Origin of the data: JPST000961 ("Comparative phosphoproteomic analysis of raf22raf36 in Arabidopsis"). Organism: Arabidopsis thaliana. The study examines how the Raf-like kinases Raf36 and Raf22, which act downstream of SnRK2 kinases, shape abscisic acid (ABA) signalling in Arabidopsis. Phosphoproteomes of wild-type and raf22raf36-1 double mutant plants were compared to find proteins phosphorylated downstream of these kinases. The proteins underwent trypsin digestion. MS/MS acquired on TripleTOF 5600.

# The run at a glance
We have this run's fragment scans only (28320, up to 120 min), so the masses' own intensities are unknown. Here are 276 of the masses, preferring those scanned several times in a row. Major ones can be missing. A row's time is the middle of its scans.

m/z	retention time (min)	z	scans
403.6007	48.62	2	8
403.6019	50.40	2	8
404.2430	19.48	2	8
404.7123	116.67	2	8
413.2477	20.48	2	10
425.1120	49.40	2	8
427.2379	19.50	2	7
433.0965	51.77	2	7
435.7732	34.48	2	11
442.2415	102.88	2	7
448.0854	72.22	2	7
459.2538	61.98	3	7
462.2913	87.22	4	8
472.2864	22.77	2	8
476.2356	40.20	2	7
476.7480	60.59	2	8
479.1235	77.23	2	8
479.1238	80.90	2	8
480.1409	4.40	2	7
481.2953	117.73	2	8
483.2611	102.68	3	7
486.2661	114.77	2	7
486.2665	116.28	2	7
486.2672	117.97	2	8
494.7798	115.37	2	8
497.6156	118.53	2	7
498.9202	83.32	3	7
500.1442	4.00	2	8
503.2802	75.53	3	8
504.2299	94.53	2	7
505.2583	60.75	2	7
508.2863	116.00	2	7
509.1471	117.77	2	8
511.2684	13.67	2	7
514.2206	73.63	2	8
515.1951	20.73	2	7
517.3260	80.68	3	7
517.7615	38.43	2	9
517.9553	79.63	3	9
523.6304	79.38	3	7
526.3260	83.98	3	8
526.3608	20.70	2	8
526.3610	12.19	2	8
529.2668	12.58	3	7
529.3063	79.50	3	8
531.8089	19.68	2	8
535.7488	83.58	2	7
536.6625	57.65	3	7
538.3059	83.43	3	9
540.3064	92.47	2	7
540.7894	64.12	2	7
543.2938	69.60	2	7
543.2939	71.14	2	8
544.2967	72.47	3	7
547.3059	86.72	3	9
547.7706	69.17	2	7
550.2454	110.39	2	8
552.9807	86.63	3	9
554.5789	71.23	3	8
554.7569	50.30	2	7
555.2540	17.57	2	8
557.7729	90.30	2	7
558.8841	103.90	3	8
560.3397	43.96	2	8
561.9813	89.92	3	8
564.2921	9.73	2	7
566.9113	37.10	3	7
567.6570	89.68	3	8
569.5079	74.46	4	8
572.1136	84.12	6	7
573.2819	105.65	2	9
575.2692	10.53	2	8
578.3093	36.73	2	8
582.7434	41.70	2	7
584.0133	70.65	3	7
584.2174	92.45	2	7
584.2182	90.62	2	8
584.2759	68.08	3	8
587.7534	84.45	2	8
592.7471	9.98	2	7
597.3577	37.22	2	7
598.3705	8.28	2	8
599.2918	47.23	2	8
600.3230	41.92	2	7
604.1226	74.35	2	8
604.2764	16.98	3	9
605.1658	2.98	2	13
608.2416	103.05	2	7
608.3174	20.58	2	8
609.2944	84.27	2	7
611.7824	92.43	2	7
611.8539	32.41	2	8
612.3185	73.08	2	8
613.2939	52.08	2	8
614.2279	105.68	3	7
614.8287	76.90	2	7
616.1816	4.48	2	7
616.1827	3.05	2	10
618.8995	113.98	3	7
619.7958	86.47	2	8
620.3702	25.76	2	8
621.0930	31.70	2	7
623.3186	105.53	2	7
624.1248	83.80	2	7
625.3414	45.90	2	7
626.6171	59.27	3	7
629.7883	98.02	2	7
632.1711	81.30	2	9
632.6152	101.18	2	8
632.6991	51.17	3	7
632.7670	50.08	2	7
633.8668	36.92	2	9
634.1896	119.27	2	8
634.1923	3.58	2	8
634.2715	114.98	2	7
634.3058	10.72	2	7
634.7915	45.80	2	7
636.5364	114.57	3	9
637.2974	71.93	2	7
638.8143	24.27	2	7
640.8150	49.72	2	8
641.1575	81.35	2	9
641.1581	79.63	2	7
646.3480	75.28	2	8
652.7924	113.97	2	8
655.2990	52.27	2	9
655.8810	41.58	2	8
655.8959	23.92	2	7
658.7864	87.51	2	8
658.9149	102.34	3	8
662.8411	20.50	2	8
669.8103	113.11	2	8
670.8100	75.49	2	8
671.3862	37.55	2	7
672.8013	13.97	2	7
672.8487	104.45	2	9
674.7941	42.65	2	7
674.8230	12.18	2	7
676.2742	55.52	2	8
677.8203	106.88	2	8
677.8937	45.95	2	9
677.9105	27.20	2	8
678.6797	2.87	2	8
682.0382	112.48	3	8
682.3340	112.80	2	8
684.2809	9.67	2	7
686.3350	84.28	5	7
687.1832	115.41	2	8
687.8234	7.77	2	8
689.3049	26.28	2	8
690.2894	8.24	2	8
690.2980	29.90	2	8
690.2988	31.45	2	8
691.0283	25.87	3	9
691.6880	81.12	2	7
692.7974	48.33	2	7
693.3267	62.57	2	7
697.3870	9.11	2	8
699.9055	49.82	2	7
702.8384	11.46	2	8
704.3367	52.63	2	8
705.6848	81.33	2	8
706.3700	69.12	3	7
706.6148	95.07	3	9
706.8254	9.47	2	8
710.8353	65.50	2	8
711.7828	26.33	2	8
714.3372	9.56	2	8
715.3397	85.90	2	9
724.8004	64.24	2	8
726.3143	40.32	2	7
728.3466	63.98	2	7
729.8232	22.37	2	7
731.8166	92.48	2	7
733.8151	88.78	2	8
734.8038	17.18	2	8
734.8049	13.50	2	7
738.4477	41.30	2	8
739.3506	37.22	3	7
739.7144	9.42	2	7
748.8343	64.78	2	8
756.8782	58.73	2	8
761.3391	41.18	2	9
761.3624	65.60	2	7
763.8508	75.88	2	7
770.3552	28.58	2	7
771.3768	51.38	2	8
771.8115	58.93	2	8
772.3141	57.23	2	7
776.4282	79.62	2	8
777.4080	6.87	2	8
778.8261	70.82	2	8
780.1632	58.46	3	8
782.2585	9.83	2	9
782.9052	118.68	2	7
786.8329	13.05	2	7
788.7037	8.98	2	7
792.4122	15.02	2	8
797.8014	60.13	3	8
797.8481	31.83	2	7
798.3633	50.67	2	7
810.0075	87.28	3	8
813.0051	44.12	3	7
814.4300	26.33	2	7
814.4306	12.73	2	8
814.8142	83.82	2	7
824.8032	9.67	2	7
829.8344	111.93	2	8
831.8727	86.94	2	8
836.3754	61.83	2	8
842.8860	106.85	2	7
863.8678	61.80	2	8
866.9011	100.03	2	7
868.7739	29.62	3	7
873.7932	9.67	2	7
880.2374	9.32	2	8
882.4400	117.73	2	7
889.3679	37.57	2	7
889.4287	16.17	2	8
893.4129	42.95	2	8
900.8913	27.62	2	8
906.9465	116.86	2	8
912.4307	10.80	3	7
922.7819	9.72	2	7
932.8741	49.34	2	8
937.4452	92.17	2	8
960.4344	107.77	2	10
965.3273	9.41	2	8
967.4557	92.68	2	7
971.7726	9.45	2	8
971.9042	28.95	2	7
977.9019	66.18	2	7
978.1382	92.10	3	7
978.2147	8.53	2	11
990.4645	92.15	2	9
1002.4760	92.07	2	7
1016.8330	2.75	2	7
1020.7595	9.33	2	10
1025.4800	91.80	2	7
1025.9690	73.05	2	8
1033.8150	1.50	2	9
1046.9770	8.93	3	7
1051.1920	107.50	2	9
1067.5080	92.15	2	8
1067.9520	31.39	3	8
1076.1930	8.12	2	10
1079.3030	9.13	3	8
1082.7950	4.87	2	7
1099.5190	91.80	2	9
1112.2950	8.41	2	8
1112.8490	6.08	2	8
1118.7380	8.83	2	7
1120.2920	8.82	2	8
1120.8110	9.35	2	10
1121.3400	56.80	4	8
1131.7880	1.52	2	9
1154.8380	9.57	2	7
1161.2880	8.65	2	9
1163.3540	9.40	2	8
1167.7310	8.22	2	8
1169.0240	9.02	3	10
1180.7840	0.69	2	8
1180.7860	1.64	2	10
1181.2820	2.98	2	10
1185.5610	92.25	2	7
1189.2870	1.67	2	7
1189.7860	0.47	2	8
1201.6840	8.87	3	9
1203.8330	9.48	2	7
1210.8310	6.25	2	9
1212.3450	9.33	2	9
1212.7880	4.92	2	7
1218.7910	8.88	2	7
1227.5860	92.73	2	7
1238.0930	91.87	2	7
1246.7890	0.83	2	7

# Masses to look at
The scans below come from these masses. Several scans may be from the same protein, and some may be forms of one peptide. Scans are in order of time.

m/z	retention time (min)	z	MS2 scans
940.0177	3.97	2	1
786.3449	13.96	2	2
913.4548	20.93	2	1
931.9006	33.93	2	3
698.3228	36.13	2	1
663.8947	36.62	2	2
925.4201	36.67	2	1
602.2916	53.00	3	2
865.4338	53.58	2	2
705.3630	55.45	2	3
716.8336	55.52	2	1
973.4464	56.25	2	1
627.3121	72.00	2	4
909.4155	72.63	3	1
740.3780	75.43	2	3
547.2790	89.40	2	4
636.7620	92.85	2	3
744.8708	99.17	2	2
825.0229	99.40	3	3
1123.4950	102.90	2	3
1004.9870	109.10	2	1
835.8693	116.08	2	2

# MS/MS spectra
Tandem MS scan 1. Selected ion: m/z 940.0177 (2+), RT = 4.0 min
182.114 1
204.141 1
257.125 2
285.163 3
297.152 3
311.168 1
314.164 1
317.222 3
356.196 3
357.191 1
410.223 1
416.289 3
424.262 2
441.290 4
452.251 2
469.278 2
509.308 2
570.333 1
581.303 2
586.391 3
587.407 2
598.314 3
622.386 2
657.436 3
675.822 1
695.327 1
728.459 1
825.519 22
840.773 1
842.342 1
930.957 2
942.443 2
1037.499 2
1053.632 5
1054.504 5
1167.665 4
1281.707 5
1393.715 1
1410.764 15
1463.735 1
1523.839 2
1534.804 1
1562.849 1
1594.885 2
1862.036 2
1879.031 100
Suggested sequence: VGQAIENNDLPAAGLVLGK (near certain)
Interpreted peaks: {"257.125": "internal GQA", "317.222": "y(3)", "356.196": "b(4)", "416.289": "y(4)", "452.251": "b(5)-NH3", "469.278": "b(5)", "509.308": "internal PAAGLV", "581.303": "b(6)-NH3", "586.391": "y(6)", "598.314": "b(6)", "657.436": "y(7)", "695.327": "b(7)-NH3", "728.459": "y(8)", "825.519": "y(9)", "1037.499": "b(10)-NH3", "1053.632": "y(11)", "1054.504": "b(10)", "1167.665": "y(12)", "1281.707": "y(13)", "1393.715": "y(14)-NH3", "1410.764": "y(14)", "1463.735": "b(15)", "1523.839": "y(15)", "1562.849": "b(16)", "1594.885": "y(16)", "1879.031": "prec"}

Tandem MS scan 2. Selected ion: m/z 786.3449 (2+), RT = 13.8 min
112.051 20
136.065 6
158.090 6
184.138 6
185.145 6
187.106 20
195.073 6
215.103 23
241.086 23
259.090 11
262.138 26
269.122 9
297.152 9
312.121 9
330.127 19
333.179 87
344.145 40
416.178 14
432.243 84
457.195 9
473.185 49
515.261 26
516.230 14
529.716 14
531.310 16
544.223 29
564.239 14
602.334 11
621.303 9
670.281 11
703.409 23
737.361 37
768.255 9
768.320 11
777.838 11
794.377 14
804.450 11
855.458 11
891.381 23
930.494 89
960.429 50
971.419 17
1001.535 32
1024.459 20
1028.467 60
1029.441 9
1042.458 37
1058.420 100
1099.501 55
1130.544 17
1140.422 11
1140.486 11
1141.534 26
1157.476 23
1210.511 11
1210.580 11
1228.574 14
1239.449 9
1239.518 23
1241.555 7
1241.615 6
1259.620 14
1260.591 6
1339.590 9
Suggested sequence: DVEEAGS[Phospho]TTAVVADK (very likely); else DVEEAGST[Phospho]TAVVADK (long shot)
The doubt is over which residue is modified.
Interpreted peaks under the best match: {"187.106": "a(2)", "215.103": "b(2)", "259.090": "internal EE", "262.138": "y(2)", "312.121": "internal EEA-H2O", "330.127": "internal EEA", "333.179": "y(3)", "344.145": "b(3)", "432.243": "y(4)", "473.185": "b(4)", "516.230": "a(5)", "531.310": "y(5)", "544.223": "b(5)", "670.281": "b(7)-H3PO4", "703.409": "y(7)", "737.361": "prec-H3PO4++", "768.255": "b(7)", "777.838": "prec-NH3++", "804.450": "y(8)", "930.494": "y(10)-H3PO4", "1001.535": "y(11)-H3PO4", "1028.467": "y(10)", "1042.458": "b(11)-H3PO4", "1099.501": "y(11)", "1141.534": "b(12)-H3PO4", "1210.511": "y(12)-H2O", "1239.518": "b(12)", "1259.620": "y(13)-H3PO4", "1339.590": "y(13)-H2O"}

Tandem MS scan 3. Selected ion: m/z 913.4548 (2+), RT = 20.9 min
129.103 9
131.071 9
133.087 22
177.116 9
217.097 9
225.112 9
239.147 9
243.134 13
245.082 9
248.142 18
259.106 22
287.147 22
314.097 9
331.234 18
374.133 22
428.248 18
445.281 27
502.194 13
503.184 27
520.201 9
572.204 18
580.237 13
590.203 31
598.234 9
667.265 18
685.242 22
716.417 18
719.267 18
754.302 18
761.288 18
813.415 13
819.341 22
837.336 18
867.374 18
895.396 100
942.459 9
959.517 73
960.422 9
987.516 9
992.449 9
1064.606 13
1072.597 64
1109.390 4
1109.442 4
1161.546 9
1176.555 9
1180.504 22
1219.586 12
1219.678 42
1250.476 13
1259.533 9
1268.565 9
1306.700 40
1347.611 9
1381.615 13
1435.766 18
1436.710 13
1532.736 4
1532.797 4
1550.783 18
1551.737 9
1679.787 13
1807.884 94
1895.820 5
Suggested sequence: QFDESFINESAINAIK (near certain)
Interpreted peaks: {"129.103": "y(1)-H2O", "248.142": "a(2)", "259.106": "b(2)-NH3", "331.234": "y(3)", "374.133": "b(3)-NH3", "428.248": "y(4)-NH3", "445.281": "y(4)", "502.194": "b(4)-H2O", "503.184": "b(4)-NH3", "520.201": "b(4)", "590.203": "b(5)-NH3", "716.417": "y(7)", "754.302": "b(6)", "867.374": "b(7)", "959.517": "y(9)", "1072.597": "y(10)", "1219.678": "y(11)", "1268.565": "b(11)", "1306.700": "y(12)", "1381.615": "b(12)", "1435.766": "y(13)", "1532.736": "y(14)-H2O", "1550.783": "y(14)", "1679.787": "b(15)"}

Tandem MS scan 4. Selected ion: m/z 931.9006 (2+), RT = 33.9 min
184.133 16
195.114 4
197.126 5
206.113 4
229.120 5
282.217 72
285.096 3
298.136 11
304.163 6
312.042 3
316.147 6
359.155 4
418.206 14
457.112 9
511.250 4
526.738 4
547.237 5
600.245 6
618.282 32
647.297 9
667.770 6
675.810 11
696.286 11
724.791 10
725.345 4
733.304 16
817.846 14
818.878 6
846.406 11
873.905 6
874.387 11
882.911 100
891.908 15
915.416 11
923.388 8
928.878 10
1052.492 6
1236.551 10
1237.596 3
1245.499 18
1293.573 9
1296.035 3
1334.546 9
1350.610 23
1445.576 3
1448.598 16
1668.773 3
Suggested sequence: DLSVGGPSHS[Phospho]LDAENER (near certain)
Interpreted peaks: {"229.120": "b(2)", "298.136": "b(3)-H2O", "304.163": "y(2)", "316.147": "b(3)", "418.206": "y(3)", "511.250": "b(6)-H2O", "526.738": "y(9)-H3PO4++", "547.237": "y(4)", "618.282": "y(5)", "647.297": "y(12)-H3PO4++", "667.770": "y(11)++", "675.810": "y(13)-H3PO4++", "696.286": "y(12)++", "724.791": "y(13)++", "725.345": "y(14)-H3PO4++", "733.304": "y(6)", "817.846": "y(15)++", "846.406": "y(7)", "874.387": "y(16)++", "882.911": "prec-H3PO4++", "915.416": "y(8)-H3PO4", "923.388": "prec-NH3++", "1052.492": "y(9)-H3PO4", "1236.551": "y(11)-H3PO4", "1245.499": "b(12)", "1293.573": "y(12)-H3PO4", "1334.546": "y(11)", "1350.610": "y(13)-H3PO4", "1445.576": "b(14)", "1448.598": "y(13)"}

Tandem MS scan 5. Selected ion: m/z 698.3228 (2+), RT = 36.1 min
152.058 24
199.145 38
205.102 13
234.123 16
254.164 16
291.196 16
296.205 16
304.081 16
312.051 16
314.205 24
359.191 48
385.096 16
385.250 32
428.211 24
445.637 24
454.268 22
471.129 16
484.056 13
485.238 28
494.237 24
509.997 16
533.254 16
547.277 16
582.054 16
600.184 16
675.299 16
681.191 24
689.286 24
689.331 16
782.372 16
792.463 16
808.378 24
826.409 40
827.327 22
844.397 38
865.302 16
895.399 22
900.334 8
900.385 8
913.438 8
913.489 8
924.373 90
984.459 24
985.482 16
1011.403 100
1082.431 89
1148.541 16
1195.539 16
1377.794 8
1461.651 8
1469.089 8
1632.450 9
Suggested sequence: ISLASPAETS[Phospho]PDK (very likely)
Interpreted peaks: {"314.205": "b(3)", "359.191": "y(3)", "385.250": "b(4)", "428.211": "y(4)-H3PO4", "454.268": "b(5)-H2O", "689.331": "prec-H2O++", "826.409": "y(8)-H3PO4", "827.327": "y(7)", "913.438": "y(9)-H3PO4", "924.373": "y(8)", "984.459": "y(10)-H3PO4", "1011.403": "y(9)", "1082.431": "y(10)", "1195.539": "y(11)"}

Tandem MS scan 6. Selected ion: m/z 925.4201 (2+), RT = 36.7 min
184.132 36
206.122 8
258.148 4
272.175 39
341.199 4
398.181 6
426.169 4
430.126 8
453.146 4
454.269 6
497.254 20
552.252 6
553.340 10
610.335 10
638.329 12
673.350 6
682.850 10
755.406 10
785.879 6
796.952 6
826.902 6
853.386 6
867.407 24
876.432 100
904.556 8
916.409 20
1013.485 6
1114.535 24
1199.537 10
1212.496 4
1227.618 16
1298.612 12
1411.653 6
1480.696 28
Suggested sequence: VSNSHLTEESDVLS[Phospho]PR (near certain)
Interpreted peaks: {"272.175": "y(2)", "341.199": "y(3)-H3PO4", "454.269": "y(4)-H3PO4", "552.252": "y(4)", "553.340": "y(5)-H3PO4", "610.335": "a(6)", "638.329": "b(6)", "682.850": "y(12)-H3PO4++", "755.406": "y(7)-H3PO4", "826.902": "y(15)-H3PO4++", "853.386": "y(7)", "876.432": "prec-H3PO4++", "916.409": "prec-H2O++", "1013.485": "y(9)-H3PO4", "1114.535": "y(10)-H3PO4", "1199.537": "b(11)", "1212.496": "y(10)", "1227.618": "y(11)-H3PO4", "1411.653": "b(13)", "1480.696": "b(14)-H3PO4"}

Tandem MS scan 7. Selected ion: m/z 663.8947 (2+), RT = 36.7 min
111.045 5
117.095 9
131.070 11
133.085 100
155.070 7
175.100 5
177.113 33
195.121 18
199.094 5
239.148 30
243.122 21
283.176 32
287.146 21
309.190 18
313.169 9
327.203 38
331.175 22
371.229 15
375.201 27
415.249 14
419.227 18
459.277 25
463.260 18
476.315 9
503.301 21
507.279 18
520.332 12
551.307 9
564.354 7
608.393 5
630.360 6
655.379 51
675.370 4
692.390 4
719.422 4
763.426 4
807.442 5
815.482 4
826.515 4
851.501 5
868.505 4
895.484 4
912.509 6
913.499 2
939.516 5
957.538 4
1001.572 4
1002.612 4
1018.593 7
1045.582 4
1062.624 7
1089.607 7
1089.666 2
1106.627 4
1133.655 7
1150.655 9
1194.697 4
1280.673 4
Suggested sequence: unassigned

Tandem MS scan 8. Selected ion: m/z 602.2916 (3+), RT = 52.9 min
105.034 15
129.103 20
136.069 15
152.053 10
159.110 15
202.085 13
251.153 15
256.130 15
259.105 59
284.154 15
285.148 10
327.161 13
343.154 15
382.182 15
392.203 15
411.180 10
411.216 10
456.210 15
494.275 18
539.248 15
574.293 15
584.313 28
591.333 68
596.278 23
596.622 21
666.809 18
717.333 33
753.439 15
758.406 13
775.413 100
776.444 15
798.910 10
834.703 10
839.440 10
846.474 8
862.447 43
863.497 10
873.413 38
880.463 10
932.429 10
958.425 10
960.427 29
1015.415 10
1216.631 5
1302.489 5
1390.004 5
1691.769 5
Suggested sequence: SNGLTTASLSPSPS[Phospho]LHR (very likely); else SNGLTTASLSPS[Phospho]PSLHR (long shot)
The doubt is over which residue is modified.
Interpreted peaks under the best match: {"202.085": "b(2)", "251.153": "internal LH", "259.105": "b(3)", "456.210": "b(5)-NH3", "494.275": "y(4)-H3PO4", "574.293": "b(6)", "591.333": "y(5)-H3PO4", "596.278": "prec-H2O+++", "596.622": "prec-NH3+++", "666.809": "y(12)++", "717.333": "y(13)++", "775.413": "y(7)-H3PO4", "862.447": "y(8)-H3PO4", "873.413": "y(7)", "960.427": "y(8)"}

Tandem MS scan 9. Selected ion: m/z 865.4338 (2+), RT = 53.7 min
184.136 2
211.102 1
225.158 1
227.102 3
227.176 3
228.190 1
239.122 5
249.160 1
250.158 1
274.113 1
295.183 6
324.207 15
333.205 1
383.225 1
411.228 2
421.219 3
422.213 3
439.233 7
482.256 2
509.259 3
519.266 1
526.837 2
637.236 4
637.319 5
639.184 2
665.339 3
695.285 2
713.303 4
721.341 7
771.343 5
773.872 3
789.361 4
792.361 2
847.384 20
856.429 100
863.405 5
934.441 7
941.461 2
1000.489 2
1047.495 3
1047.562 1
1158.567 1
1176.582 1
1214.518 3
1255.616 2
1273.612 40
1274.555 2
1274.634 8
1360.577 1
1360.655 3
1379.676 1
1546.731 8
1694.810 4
Suggested sequence: no peptide assigned

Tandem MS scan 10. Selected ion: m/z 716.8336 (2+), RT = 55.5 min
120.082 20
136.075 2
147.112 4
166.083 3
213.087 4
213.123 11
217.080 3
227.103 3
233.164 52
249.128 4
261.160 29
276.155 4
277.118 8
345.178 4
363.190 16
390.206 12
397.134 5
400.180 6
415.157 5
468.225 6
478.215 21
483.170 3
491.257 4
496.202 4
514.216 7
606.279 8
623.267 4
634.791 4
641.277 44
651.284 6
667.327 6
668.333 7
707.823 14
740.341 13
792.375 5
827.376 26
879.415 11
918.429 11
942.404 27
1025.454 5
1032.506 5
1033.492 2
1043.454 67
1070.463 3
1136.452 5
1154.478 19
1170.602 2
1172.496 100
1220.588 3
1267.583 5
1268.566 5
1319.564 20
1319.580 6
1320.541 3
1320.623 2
Suggested sequence: LFETDSVYDSEK (very likely)
Interpreted peaks: {"120.082": "imm F", "136.075": "imm Y", "147.112": "y(1)", "217.080": "internal TD", "233.164": "a(2)", "261.160": "b(2)", "276.155": "y(2)", "277.118": "internal FE", "345.178": "y(3)-H2O", "363.190": "y(3)", "390.206": "b(3)", "478.215": "y(4)", "491.257": "b(4)", "606.279": "b(5)", "623.267": "y(5)-H2O", "641.277": "y(5)", "651.284": "y(11)-H2O++", "707.823": "prec-H2O++", "740.341": "y(6)", "792.375": "b(7)", "827.376": "y(7)", "942.404": "y(8)", "1025.454": "y(9)-H2O", "1043.454": "y(9)", "1070.463": "b(9)", "1154.478": "y(10)-H2O", "1172.496": "y(10)", "1319.564": "y(11)"}

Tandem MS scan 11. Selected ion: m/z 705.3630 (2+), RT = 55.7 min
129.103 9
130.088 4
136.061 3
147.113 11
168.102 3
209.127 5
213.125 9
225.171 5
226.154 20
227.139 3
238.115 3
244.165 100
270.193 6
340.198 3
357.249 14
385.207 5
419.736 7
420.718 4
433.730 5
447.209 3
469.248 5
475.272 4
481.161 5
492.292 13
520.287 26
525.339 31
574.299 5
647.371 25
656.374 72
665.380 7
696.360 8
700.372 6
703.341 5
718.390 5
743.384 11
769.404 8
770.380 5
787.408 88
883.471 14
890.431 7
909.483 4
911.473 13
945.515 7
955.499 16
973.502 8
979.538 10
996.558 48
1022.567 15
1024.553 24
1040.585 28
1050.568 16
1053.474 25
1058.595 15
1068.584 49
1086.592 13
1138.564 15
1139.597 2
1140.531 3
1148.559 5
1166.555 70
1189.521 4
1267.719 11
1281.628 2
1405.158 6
Suggested sequence: RLSYPTS[Phospho]PALPK (near certain)
Interpreted peaks: {"129.103": "y(1)-H2O", "130.088": "y(1)-NH3", "147.113": "y(1)", "226.154": "y(2)-H2O", "227.139": "y(2)-NH3", "244.165": "y(2)", "270.193": "b(2)", "340.198": "b(3)-NH3", "357.249": "y(3)", "492.292": "a(4)", "520.287": "b(4)", "525.339": "y(5)", "656.374": "prec-H3PO4++", "696.360": "prec-H2O++", "700.372": "b(6)-H2O", "718.390": "b(6)", "787.408": "b(7)-H3PO4", "890.431": "y(8)", "955.499": "b(9)-H3PO4", "1053.474": "b(9)", "1068.584": "b(10)-H3PO4", "1138.564": "a(10)", "1140.531": "y(10)", "1148.559": "b(10)-H2O", "1166.555": "b(10)"}

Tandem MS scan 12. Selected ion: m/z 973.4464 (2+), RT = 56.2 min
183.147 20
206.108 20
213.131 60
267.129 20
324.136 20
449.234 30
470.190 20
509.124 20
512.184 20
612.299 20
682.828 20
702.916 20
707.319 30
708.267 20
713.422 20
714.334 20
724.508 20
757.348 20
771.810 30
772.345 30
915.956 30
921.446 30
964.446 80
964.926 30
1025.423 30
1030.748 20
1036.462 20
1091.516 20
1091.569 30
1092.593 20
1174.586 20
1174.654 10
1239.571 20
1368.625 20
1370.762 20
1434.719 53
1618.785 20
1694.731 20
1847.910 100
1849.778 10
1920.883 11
Suggested sequence: TKDS[Phospho]PVM[Oxidation]GLLTEENTSK (likely); else T[Phospho]KDSPVM[Oxidation]GLLTEENTSK (long shot)
The doubt is over which residue is modified.
Interpreted peaks under the best match: {"449.234": "y(4)", "512.184": "b(4)", "707.319": "y(6)", "757.348": "b(7)-H3PO4", "921.446": "y(8)", "964.446": "prec-H2O++", "964.926": "prec-NH3++", "1025.423": "b(9)", "1091.569": "y(10)", "1239.571": "b(11)", "1368.625": "b(12)", "1434.719": "y(13)", "1618.785": "y(15)-H3PO4", "1694.731": "b(15)-H2O"}

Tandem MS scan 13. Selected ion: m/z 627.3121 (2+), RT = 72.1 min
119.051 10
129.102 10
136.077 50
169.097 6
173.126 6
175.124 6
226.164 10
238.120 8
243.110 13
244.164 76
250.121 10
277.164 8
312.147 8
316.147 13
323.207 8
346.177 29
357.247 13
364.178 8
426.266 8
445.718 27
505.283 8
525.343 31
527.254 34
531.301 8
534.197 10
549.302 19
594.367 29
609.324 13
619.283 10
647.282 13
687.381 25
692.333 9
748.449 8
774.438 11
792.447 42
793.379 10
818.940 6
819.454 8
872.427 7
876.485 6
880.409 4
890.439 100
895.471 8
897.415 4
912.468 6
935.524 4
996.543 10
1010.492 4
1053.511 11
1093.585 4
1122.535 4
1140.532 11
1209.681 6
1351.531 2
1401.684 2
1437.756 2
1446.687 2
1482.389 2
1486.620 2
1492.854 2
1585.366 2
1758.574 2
Relative to scan 11, this peptide measures about 156.10 Da lighter. Shared peaks include scan 11's y(2), y(3), y(5), y(8) and y(10).
Suggested sequence: LSYPTS[Phospho]PALPK (near certain)
Interpreted peaks: {"129.102": "y(1)-H2O", "136.077": "imm Y", "169.097": "internal PA", "173.126": "a(2)", "244.164": "y(2)", "346.177": "b(3)-H2O", "357.247": "y(3)", "445.718": "y(8)++", "525.343": "y(5)", "527.254": "y(9)++", "534.197": "internal PTS[Phospho]PA", "594.367": "y(6)-H3PO4", "647.282": "internal PTS[Phospho]PAL", "692.333": "y(6)", "792.447": "y(8)-H3PO4", "793.379": "y(7)", "872.427": "y(8)-H2O", "890.439": "y(8)", "912.468": "b(9)-H3PO4", "1053.511": "y(9)", "1122.535": "y(10)-H2O", "1140.532": "y(10)"}

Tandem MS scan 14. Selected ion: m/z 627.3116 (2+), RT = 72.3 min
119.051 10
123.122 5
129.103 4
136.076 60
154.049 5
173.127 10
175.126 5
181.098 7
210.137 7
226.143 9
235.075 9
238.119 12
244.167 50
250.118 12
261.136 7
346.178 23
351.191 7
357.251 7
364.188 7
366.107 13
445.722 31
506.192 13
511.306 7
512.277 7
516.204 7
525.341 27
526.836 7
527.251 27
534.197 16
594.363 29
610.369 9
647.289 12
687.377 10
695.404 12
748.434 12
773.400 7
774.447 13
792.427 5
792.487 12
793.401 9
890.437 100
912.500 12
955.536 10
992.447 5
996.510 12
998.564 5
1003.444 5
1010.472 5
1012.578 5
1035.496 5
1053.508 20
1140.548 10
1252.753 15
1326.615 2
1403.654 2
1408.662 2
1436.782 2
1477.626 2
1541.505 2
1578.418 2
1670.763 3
The same precursor as scan 13 and at about the same time. Recurring here: that scan's y(2), y(3), y(5), y(8), y(8)++, y(9), y(9)++ and y(10).
Suggested sequence: LSYPTS[Phospho]PALPK (near certain)
Interpreted peaks: {"129.103": "y(1)-H2O", "136.076": "imm Y", "173.127": "a(2)", "244.167": "y(2)", "346.178": "b(3)-H2O", "357.251": "y(3)", "364.188": "b(3)", "366.107": "internal PTS[Phospho]", "445.722": "y(8)++", "525.341": "y(5)", "527.251": "y(9)++", "534.197": "internal PTS[Phospho]PA", "594.363": "y(6)-H3PO4", "695.404": "y(7)-H3PO4", "793.401": "y(7)", "890.437": "y(8)", "912.500": "b(9)-H3PO4", "955.536": "y(9)-H3PO4", "992.447": "b(9)-H2O", "1010.472": "b(9)", "1035.496": "y(9)-H2O", "1053.508": "y(9)", "1140.548": "y(10)"}

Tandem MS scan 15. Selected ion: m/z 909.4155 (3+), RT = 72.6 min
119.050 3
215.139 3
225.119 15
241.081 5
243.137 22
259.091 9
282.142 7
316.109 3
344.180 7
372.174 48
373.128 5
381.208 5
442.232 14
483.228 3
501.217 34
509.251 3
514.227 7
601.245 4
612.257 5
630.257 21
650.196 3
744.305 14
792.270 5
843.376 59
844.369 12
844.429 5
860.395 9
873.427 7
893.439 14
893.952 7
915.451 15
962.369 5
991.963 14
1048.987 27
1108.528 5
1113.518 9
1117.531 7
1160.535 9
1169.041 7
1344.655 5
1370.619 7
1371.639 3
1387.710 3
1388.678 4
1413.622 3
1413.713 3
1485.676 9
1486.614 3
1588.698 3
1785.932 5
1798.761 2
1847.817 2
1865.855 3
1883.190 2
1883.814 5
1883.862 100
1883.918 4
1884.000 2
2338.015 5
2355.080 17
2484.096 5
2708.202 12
Suggested sequence: [Acetyl]-SIEEENVPTTVDSGAADTTVKS[Phospho]PEK (very likely)
Interpreted peaks: {"215.139": "a(2)", "225.119": "b(2)-H2O", "241.081": "internal EE-H2O", "243.137": "b(2)", "259.091": "internal EE", "344.180": "a(3)", "372.174": "b(3)", "442.232": "y(4)-H3PO4", "501.217": "b(4)", "612.257": "b(5)-H2O", "630.257": "b(5)", "744.305": "b(6)", "843.376": "b(7)", "893.439": "y(18)-H3PO4++", "991.963": "y(19)++", "1048.987": "y(20)++", "1113.518": "y(21)++", "1169.041": "y(22)-H2O++", "1370.619": "y(13)", "1485.676": "y(14)", "1865.855": "y(18)-H2O", "1883.862": "y(18)", "2338.015": "y(22)-NH3", "2355.080": "y(22)", "2484.096": "y(23)"}

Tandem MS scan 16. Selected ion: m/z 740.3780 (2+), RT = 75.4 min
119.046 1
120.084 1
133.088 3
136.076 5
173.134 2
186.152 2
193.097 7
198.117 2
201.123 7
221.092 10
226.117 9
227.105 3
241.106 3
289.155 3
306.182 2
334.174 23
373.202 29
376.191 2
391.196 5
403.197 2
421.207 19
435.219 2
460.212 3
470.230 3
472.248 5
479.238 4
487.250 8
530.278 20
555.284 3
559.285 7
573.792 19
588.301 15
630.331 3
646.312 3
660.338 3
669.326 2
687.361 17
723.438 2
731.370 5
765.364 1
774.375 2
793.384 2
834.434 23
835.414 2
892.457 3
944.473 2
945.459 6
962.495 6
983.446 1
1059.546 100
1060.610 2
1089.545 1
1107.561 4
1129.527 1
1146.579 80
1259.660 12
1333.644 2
Suggested sequence: GYISPQFVTNPEK (near certain)
Interpreted peaks: {"136.076": "imm Y", "193.097": "a(2)", "201.123": "internal IS", "221.092": "b(2)", "226.117": "internal PQ", "306.182": "a(3)", "334.174": "b(3)", "373.202": "y(3)", "403.197": "b(4)-H2O", "421.207": "b(4)", "470.230": "y(4)-NH3", "487.250": "y(4)", "530.278": "y(9)++", "573.792": "y(10)++", "588.301": "y(5)", "630.331": "y(11)++", "646.312": "b(6)", "687.361": "y(6)", "731.370": "prec-H2O++", "793.384": "b(7)", "834.434": "y(7)", "892.457": "b(8)", "944.473": "y(8)-H2O", "945.459": "y(8)-NH3", "962.495": "y(8)", "1059.546": "y(9)", "1089.545": "b(10)-H2O", "1107.561": "b(10)", "1146.579": "y(10)", "1259.660": "y(11)", "1333.644": "b(12)"}

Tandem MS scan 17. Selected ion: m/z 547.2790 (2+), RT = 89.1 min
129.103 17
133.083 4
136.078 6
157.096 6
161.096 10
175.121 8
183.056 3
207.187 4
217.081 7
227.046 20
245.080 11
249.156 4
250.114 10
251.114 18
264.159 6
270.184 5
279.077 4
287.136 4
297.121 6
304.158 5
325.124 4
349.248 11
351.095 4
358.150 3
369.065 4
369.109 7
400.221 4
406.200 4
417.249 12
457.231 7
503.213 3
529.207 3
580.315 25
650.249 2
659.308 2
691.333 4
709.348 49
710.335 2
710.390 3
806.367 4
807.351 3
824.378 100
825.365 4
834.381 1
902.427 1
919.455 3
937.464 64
Suggested sequence: GVIDEYLER (near certain)
Interpreted peaks: {"129.103": "a(2)", "136.078": "imm Y", "157.096": "b(2)", "175.121": "y(1)", "217.081": "internal DE-CO", "245.080": "internal DE", "270.184": "b(3)", "287.136": "y(2)-NH3", "304.158": "y(2)", "400.221": "y(3)-NH3", "406.200": "internal EYL", "417.249": "y(3)", "457.231": "internal VIDE", "580.315": "y(4)", "659.308": "b(6)-H2O", "691.333": "y(5)-H2O", "709.348": "y(5)", "806.367": "y(6)-H2O", "807.351": "y(6)-NH3", "824.378": "y(6)", "919.455": "b(8)", "937.464": "y(7)"}

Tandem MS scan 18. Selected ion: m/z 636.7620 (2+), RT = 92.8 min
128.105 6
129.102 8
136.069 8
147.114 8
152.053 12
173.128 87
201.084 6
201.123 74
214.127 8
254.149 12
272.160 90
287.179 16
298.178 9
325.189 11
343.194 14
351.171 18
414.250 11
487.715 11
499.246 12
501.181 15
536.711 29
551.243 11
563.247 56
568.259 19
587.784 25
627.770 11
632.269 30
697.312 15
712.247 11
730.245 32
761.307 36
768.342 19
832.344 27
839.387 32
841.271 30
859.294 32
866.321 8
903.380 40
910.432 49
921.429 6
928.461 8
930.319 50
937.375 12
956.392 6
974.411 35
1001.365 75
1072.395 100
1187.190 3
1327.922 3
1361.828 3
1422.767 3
Suggested sequence: SLAAAES[Phospho]PDGM[Oxidation]K (near certain)
Interpreted peaks: {"129.102": "y(1)-H2O", "147.114": "y(1)", "173.128": "a(2)", "201.123": "b(2)", "254.149": "b(3)-H2O", "272.160": "b(3)", "325.189": "b(4)-H2O", "343.194": "b(4)", "351.171": "y(3)", "487.715": "y(10)-H3PO4++", "501.181": "y(9)++", "536.711": "y(10)++", "563.247": "y(5)", "587.784": "prec-H3PO4++", "627.770": "prec-H2O++", "632.269": "y(6)-H3PO4", "712.247": "y(6)-H2O", "730.245": "y(6)", "761.307": "y(7)-H3PO4", "832.344": "y(8)-H3PO4", "841.271": "y(7)-H2O", "859.294": "y(7)", "903.380": "y(9)-H3PO4", "930.319": "y(8)", "974.411": "y(10)-H3PO4", "1001.365": "y(9)", "1072.395": "y(10)"}

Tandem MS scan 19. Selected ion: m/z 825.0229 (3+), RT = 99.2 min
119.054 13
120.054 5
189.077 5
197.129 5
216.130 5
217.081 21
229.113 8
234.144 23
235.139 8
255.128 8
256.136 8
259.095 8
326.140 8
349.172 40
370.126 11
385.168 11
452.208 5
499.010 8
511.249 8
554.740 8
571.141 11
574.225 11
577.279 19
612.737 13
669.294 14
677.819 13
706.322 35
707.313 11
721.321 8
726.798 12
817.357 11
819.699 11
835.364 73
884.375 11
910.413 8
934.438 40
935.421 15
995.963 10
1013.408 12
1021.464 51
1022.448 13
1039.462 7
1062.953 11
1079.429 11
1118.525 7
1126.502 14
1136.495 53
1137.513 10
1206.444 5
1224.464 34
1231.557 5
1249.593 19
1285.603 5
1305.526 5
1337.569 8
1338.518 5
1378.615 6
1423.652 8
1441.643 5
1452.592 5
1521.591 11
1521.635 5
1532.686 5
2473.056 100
Suggested sequence: SEVS[Phospho]PERETELDSVEEEVDSK (very likely); else S[Phospho]EVSPERETELDSVEEEVDSK (long shot)
The doubt is over which residue is modified.
Interpreted peaks under the best match: {"216.130": "y(2)-H2O", "217.081": "b(2)", "234.144": "y(2)", "349.172": "y(3)", "385.168": "b(4)-H3PO4", "577.279": "y(5)", "612.737": "b(10)++", "669.294": "b(11)++", "677.819": "b(12)-H3PO4++", "706.322": "y(6)", "721.321": "b(13)-H3PO4++", "726.798": "b(12)++", "817.357": "y(7)-H2O", "835.364": "y(7)", "884.375": "b(15)++", "934.438": "y(8)", "995.963": "y(17)++", "1013.408": "b(17)++", "1021.464": "y(9)", "1062.953": "b(18)++", "1126.502": "b(10)-H3PO4", "1136.495": "y(10)", "1206.444": "b(10)-H2O", "1224.464": "b(10)", "1231.557": "y(11)-H2O", "1249.593": "y(11)", "1337.569": "b(11)", "1378.615": "y(12)", "1441.643": "b(13)-H3PO4", "1452.592": "b(12)", "1521.591": "b(13)-H2O", "2473.056": "prec"}

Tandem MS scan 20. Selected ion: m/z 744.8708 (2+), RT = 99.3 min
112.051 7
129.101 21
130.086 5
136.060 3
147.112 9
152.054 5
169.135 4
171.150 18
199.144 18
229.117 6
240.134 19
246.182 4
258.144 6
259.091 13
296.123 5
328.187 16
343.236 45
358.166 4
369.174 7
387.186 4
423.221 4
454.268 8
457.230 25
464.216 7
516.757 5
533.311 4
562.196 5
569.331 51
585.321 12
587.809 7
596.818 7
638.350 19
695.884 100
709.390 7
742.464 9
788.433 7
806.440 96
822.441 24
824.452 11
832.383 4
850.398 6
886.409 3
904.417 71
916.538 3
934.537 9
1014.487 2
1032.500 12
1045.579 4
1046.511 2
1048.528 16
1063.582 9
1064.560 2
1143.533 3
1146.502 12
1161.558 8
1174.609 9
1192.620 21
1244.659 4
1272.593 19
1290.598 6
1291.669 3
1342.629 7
Suggested sequence: VVEEKPAS[Phospho]PEPVK (near certain)
Interpreted peaks: {"129.101": "y(1)-H2O", "130.086": "y(1)-NH3", "147.112": "y(1)", "171.150": "a(2)", "199.144": "b(2)", "229.117": "internal VE", "240.134": "internal EK-H2O", "246.182": "y(2)", "258.144": "internal EK", "259.091": "internal EE", "328.187": "b(3)", "343.236": "y(3)", "369.174": "internal EEK-H2O", "387.186": "internal EEK", "423.221": "internal PEPV", "454.268": "y(4)-H2O", "457.230": "b(4)", "516.757": "y(9)++", "569.331": "y(5)", "585.321": "b(5)", "596.818": "y(11)-H3PO4++", "638.350": "y(6)-H3PO4", "695.884": "prec-H3PO4++", "709.390": "y(7)-H3PO4", "806.440": "y(8)-H3PO4", "822.441": "b(8)-H3PO4", "886.409": "y(8)-H2O", "904.417": "y(8)", "934.537": "y(9)-H3PO4", "1014.487": "y(9)-H2O", "1032.500": "y(9)", "1048.528": "b(10)-H3PO4", "1063.582": "y(10)-H3PO4", "1143.533": "y(10)-H2O", "1146.502": "b(10)", "1161.558": "y(10)", "1192.620": "y(11)-H3PO4", "1244.659": "b(12)-H3PO4", "1272.593": "y(11)-H2O", "1290.598": "y(11)", "1291.669": "y(12)-H3PO4", "1342.629": "b(12)"}

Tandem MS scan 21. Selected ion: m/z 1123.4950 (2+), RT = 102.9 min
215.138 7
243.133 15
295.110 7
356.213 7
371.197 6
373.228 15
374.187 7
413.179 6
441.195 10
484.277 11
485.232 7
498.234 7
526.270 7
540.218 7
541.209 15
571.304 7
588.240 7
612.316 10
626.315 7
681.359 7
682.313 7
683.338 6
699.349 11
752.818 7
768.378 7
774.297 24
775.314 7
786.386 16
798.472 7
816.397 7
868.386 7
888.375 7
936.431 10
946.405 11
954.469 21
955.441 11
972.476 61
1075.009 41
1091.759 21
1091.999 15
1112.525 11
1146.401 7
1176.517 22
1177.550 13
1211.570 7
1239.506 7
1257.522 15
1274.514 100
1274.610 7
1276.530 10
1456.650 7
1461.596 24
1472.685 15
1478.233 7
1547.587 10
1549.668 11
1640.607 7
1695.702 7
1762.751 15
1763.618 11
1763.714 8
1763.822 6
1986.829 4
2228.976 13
Suggested sequence: IELQSQSWPM[Oxidation]QQSFS[Phospho]PEK (very likely); else IELQSQSWPM[Oxidation]QQS[Phospho]FSPEK (long shot)
The doubt is over which residue is modified.
Interpreted peaks under the best match: {"215.138": "a(2)", "243.133": "b(2)", "356.213": "b(3)", "484.277": "b(4)", "571.304": "b(5)", "588.240": "internal PM[Oxidation]QQS", "681.359": "b(6)-H2O", "768.378": "b(7)-H2O", "774.297": "y(6)", "786.386": "b(7)", "954.469": "b(8)-H2O", "955.441": "b(8)-NH3", "972.476": "b(8)", "1176.517": "y(10)-H3PO4", "1274.514": "y(10)", "1472.685": "b(12)", "1986.829": "y(16)-NH3"}

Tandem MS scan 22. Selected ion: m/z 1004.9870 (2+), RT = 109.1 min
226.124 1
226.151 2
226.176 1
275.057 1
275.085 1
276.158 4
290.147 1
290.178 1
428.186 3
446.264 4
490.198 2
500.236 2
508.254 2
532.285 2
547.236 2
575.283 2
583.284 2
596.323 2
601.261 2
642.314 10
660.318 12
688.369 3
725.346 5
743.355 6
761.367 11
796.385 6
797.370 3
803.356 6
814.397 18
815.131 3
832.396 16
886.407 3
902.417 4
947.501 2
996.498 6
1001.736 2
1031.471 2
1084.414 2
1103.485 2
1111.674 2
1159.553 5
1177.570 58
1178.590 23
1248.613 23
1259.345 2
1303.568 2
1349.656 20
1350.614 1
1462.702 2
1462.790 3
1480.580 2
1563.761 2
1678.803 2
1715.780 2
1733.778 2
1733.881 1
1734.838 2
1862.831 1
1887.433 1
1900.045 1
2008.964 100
Suggested sequence: AATSDTLTAPYNDLEAVEK (near certain)
Interpreted peaks: {"276.158": "y(2)", "428.186": "b(5)-H2O", "446.264": "y(4)", "547.236": "b(6)", "642.314": "b(7)-H2O", "660.318": "b(7)", "743.355": "b(8)-H2O", "761.367": "b(8)", "814.397": "b(9)-H2O", "832.396": "b(9)", "1159.553": "y(10)-H2O", "1177.570": "y(10)", "1248.613": "y(11)", "1303.568": "b(13)-H2O", "1349.656": "y(12)", "1563.761": "y(14)", "1678.803": "y(15)", "1715.780": "b(17)-H2O", "1862.831": "b(18)", "2008.964": "prec"}

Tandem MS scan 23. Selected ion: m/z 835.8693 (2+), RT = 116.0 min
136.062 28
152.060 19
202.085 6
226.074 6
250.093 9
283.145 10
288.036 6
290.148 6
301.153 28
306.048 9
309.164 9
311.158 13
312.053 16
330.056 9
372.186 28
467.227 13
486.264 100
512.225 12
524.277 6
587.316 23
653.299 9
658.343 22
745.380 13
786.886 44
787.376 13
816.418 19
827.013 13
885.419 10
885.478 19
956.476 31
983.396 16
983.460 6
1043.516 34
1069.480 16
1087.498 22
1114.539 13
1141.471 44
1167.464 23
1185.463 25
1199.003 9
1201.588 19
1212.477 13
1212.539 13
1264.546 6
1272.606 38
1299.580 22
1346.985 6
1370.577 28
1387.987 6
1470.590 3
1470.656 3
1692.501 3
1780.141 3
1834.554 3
Suggested sequence: NSVASASAS[Phospho]ASATPVDR (very likely)
Interpreted peaks: {"202.085": "b(2)", "283.145": "b(3)-H2O", "290.148": "y(2)", "301.153": "b(3)", "372.186": "b(4)", "486.264": "y(4)", "587.316": "y(5)", "658.343": "y(6)", "745.380": "y(7)", "786.886": "prec-H3PO4++", "816.418": "y(8)", "956.476": "y(10)-H3PO4", "1043.516": "y(11)-H3PO4", "1087.498": "b(13)-H3PO4", "1114.539": "y(12)-H3PO4", "1141.471": "y(11)", "1167.464": "b(13)-H2O", "1185.463": "b(13)", "1201.588": "y(13)-H3PO4", "1212.539": "y(12)", "1272.606": "y(14)-H3PO4", "1299.580": "y(13)", "1370.577": "y(14)"}

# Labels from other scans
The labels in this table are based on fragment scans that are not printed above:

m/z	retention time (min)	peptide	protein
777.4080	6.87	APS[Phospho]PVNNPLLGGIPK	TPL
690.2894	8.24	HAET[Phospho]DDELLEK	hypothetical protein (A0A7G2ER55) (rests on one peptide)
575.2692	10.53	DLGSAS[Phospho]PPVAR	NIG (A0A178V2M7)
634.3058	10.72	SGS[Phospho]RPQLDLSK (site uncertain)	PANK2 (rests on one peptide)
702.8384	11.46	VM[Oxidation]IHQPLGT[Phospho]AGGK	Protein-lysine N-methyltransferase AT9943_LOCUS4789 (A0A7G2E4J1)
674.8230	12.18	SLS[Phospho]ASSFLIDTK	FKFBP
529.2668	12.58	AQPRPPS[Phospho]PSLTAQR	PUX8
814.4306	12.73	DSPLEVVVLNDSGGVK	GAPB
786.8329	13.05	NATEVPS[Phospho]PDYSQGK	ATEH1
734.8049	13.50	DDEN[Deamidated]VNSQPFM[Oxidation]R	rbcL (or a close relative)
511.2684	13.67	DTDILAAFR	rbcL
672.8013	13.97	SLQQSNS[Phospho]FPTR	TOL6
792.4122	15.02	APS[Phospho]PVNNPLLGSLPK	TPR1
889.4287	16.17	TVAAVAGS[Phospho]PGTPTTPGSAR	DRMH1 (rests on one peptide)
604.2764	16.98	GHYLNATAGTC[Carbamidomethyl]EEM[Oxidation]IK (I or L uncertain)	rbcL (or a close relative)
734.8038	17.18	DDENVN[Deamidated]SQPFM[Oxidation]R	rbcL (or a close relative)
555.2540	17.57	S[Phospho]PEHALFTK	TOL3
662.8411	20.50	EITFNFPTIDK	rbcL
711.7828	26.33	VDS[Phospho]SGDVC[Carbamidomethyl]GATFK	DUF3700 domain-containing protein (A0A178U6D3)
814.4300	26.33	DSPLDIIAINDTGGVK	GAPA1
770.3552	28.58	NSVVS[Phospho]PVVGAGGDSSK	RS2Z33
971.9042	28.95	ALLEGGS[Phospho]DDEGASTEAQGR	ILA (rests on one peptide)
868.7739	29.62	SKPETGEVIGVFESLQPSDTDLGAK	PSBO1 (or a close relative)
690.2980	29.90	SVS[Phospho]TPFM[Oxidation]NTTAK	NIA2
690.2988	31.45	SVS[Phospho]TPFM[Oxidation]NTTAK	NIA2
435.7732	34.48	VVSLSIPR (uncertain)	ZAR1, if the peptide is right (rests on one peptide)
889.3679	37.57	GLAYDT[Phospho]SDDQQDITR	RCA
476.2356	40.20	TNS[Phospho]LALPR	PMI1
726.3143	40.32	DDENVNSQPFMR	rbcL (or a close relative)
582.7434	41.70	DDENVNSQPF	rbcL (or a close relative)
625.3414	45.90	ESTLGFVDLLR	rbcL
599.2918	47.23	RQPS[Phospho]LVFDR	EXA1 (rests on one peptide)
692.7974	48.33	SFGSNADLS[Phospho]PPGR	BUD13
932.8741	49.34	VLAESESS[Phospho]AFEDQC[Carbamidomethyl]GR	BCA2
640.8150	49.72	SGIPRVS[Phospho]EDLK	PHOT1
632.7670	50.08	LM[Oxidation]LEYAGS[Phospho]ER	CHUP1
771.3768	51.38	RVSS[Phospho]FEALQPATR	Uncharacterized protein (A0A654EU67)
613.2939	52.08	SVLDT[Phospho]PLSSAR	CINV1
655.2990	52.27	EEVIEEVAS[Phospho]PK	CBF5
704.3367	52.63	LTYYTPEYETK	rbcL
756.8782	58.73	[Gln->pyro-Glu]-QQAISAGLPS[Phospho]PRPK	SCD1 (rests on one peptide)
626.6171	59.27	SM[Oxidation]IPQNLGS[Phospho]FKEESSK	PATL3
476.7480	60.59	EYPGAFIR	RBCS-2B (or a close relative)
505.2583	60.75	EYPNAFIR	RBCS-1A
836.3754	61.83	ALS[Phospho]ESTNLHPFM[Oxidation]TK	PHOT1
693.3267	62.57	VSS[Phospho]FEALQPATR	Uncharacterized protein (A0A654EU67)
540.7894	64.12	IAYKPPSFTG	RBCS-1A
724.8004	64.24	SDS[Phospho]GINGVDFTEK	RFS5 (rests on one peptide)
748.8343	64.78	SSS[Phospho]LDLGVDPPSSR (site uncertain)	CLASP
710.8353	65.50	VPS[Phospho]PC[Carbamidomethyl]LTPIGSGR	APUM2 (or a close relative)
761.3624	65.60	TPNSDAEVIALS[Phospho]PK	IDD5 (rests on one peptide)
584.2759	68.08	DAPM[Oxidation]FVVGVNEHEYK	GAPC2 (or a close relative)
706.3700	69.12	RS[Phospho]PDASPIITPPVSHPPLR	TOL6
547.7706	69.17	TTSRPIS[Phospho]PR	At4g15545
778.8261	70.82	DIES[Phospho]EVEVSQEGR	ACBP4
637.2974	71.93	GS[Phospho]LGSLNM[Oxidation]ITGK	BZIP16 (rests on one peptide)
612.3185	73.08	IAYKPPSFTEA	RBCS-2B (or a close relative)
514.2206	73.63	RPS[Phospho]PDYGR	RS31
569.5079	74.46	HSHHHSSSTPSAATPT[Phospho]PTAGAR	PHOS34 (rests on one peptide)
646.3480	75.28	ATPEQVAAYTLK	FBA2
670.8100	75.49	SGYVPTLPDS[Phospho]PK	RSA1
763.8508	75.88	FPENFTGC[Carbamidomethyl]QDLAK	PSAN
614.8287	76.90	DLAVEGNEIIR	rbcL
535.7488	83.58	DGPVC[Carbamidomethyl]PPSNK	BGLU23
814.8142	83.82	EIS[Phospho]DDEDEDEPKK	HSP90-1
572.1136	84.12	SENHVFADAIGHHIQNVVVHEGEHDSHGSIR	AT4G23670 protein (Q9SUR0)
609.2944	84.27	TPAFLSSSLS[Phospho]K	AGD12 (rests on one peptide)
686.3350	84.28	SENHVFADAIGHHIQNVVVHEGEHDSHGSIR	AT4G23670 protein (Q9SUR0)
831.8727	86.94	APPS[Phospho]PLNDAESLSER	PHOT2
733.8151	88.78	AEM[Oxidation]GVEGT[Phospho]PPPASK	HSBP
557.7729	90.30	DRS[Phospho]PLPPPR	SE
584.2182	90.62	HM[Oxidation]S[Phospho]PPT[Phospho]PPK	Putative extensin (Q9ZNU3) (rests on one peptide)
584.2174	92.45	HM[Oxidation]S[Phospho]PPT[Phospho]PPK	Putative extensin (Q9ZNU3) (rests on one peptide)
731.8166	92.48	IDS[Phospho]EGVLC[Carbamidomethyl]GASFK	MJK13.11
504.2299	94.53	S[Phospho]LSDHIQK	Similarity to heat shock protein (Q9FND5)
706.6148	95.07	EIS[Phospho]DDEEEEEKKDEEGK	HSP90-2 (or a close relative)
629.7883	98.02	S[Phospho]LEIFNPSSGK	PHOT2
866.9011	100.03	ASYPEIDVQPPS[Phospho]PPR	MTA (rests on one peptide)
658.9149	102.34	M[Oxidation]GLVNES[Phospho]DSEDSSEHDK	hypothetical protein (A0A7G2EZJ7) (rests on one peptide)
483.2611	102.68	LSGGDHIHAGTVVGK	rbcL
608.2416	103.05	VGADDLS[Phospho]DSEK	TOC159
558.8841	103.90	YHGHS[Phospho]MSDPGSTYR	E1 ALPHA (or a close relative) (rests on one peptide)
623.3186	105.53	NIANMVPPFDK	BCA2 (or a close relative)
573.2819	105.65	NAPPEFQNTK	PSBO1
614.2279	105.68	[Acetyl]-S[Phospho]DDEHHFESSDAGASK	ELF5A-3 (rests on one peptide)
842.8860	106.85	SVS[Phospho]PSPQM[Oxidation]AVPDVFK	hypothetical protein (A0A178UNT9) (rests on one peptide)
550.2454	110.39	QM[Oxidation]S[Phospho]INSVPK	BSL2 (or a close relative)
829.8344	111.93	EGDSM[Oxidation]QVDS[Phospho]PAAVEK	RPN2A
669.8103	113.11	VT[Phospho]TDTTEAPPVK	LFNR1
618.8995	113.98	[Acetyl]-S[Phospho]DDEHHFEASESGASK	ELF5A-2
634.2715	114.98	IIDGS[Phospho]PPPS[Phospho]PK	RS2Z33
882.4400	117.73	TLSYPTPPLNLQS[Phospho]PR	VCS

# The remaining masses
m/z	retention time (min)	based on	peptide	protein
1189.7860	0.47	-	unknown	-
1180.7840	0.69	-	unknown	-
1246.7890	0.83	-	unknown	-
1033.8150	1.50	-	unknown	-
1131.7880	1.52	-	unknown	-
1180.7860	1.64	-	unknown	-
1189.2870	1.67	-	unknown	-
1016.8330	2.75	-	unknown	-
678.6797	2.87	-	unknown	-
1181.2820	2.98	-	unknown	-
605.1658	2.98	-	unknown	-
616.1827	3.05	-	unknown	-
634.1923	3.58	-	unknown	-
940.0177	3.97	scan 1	VGQAIENNDLPAAGLVLGK	At4g02530
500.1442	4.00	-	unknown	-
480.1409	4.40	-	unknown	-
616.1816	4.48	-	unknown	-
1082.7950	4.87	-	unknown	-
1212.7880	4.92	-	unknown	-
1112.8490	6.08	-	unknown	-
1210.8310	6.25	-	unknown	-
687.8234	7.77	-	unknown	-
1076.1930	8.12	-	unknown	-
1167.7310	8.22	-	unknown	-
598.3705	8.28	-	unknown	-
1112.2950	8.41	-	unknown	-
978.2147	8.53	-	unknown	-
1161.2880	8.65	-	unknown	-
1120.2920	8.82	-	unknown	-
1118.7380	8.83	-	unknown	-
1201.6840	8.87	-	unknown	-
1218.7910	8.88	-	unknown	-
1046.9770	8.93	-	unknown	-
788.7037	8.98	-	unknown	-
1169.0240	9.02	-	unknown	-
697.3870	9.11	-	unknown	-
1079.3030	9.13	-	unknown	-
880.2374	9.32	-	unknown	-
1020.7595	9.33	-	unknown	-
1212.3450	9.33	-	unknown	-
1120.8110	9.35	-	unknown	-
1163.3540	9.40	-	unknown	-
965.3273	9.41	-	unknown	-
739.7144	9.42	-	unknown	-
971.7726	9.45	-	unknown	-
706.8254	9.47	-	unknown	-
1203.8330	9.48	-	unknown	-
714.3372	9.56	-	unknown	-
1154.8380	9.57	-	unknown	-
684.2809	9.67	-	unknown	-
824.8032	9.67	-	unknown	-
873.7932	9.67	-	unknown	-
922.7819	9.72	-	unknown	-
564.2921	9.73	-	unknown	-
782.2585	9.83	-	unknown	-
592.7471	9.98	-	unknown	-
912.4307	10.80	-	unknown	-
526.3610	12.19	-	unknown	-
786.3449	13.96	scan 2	DVEEAGS[Phospho]TTAVVADK (site uncertain)	WDL4
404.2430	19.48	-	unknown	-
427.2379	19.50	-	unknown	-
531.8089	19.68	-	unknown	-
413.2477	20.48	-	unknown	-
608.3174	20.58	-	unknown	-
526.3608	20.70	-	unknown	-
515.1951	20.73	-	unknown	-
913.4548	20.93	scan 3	QFDESFINESAINAIK	MET1
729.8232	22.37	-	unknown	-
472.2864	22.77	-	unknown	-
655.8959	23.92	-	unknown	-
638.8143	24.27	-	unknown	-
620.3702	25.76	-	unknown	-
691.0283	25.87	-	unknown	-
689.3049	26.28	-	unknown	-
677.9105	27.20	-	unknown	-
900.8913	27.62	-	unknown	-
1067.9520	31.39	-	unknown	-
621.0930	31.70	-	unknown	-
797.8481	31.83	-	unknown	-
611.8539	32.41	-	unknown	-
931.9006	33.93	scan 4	DLSVGGPSHS[Phospho]LDAENER	Uncharacterized protein (A0A654EBN1)
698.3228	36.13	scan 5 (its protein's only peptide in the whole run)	ISLASPAETS[Phospho]PDK	ARP9 (rests on one peptide)
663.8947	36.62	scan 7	unknown	-
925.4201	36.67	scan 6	VSNSHLTEESDVLS[Phospho]PR	IREH1
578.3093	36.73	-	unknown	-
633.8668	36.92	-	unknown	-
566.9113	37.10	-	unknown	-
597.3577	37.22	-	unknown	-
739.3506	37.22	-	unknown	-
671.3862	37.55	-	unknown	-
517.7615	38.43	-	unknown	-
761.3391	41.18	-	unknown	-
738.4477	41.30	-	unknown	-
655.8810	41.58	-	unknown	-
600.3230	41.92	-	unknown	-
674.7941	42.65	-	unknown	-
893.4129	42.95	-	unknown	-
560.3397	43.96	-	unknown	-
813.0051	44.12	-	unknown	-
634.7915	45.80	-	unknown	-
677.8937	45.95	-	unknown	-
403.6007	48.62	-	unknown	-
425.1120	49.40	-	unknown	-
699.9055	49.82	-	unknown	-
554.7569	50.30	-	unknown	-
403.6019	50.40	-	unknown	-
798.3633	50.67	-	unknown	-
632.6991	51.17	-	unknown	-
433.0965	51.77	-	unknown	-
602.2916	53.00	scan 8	SNGLTTASLSPSPS[Phospho]LHR (site uncertain)	Uncharacterized protein (A0A178VVV6)
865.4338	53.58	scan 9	unknown	-
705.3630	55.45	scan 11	RLSYPTS[Phospho]PALPK	IQD2
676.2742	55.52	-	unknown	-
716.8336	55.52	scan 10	LFETDSVYDSEK	CPN60A1
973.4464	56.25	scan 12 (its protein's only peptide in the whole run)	TKDS[Phospho]PVM[Oxidation]GLLTEENTSK (site uncertain)	DNA ligase (Q9SUE9) (rests on one peptide)
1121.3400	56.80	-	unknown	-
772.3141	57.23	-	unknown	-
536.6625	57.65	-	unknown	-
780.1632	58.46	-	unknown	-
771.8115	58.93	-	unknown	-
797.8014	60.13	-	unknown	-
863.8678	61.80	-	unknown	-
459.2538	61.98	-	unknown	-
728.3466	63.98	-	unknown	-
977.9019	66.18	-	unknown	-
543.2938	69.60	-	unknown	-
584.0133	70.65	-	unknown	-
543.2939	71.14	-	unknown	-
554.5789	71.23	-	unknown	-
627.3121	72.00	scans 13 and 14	LSYPTS[Phospho]PALPK	IQD2
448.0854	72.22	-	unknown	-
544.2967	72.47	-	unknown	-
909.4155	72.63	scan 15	[Acetyl]-SIEEENVPTTVDSGAADTTVKS[Phospho]PEK	At2g30620
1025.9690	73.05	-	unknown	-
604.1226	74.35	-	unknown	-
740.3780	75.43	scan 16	GYISPQFVTNPEK	CPN60A1
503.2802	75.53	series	probably a PEG-type polymer or detergent, one of a series with steps of C2H4O	-
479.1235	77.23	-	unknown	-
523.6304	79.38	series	probably a PEG-type polymer or detergent, one of a series with steps of C2H4O	-
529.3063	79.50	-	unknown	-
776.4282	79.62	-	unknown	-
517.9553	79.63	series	probably a PEG-type polymer or detergent, one of a series with steps of C2H4O	-
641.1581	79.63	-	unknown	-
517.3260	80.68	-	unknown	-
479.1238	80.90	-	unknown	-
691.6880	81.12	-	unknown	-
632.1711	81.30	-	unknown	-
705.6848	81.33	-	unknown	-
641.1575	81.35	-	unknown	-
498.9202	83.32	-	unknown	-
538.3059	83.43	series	probably a PEG-type polymer or detergent, one of a series with steps of C2H4O	-
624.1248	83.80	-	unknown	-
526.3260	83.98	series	probably a PEG-type polymer or detergent, one of a series with steps of C2H4O	-
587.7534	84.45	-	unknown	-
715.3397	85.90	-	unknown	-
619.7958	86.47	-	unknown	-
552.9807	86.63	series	probably a PEG-type polymer or detergent, one of a series with steps of C2H4O	-
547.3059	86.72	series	probably a PEG-type polymer or detergent, one of a series with steps of C2H4O	-
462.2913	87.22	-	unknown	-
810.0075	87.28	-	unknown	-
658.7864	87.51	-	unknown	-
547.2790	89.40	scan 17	GVIDEYLER	PSAN
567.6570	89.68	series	probably a PEG-type polymer or detergent, one of a series with steps of C2H4O	-
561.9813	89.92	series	probably a PEG-type polymer or detergent, one of a series with steps of C2H4O	-
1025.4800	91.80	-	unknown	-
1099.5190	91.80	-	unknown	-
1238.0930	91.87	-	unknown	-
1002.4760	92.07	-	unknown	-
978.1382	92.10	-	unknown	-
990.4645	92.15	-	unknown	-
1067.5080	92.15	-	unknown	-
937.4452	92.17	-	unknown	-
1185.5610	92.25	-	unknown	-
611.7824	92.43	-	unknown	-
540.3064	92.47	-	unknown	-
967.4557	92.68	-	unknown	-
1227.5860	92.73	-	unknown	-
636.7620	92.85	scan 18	SLAAAES[Phospho]PDGM[Oxidation]K	IREH1
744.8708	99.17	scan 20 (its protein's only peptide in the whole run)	VVEEKPAS[Phospho]PEPVK	At5g35200 (rests on one peptide)
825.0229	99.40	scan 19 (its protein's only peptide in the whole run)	SEVS[Phospho]PERETELDSVEEEVDSK (site uncertain)	At1g65010 (rests on one peptide)
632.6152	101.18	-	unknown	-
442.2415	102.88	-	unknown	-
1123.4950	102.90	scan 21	IELQSQSWPM[Oxidation]QQSFS[Phospho]PEK (site uncertain)	STY46
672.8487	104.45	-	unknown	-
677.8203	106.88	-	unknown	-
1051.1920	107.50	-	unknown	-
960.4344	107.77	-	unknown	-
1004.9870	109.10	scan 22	AATSDTLTAPYNDLEAVEK	GSA1
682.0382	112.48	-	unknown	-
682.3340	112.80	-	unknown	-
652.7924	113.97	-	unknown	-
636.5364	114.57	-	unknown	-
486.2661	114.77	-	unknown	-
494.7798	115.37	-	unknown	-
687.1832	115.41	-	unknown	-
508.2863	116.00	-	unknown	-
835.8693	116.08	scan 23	NSVASASAS[Phospho]ASATPVDR	Uncharacterized protein (A0A654EBN1)
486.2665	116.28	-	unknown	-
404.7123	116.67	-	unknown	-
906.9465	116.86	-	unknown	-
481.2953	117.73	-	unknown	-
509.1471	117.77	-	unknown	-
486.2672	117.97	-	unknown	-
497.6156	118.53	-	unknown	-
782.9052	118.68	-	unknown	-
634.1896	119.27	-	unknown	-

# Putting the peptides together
- Scans 4 and 23: 2 peptides of Uncharacterized protein (AN1_LOCUS1855, A0A654EBN1). These scans cover residues 18-34 and 545-561 of its 958 residues.
- Scans 6 and 18: 2 peptides of Probable serine/threonine protein kinase IREH1 (IREH1, F4J6F6). These scans cover residues 657-684 of its 1296 residues.
- Scans 10 and 16: 2 peptides of Chaperonin 60 subunit alpha 1, chloroplastic (CPN60A1, P21238). These scans cover residues 242-254 and 397-408 of its 586 residues.
- Scans 11, 13 and 14: 2 peptides of Protein IQ-DOMAIN 2 (IQD2, Q93ZH7). These scans cover residues 427-438 of its 461 residues.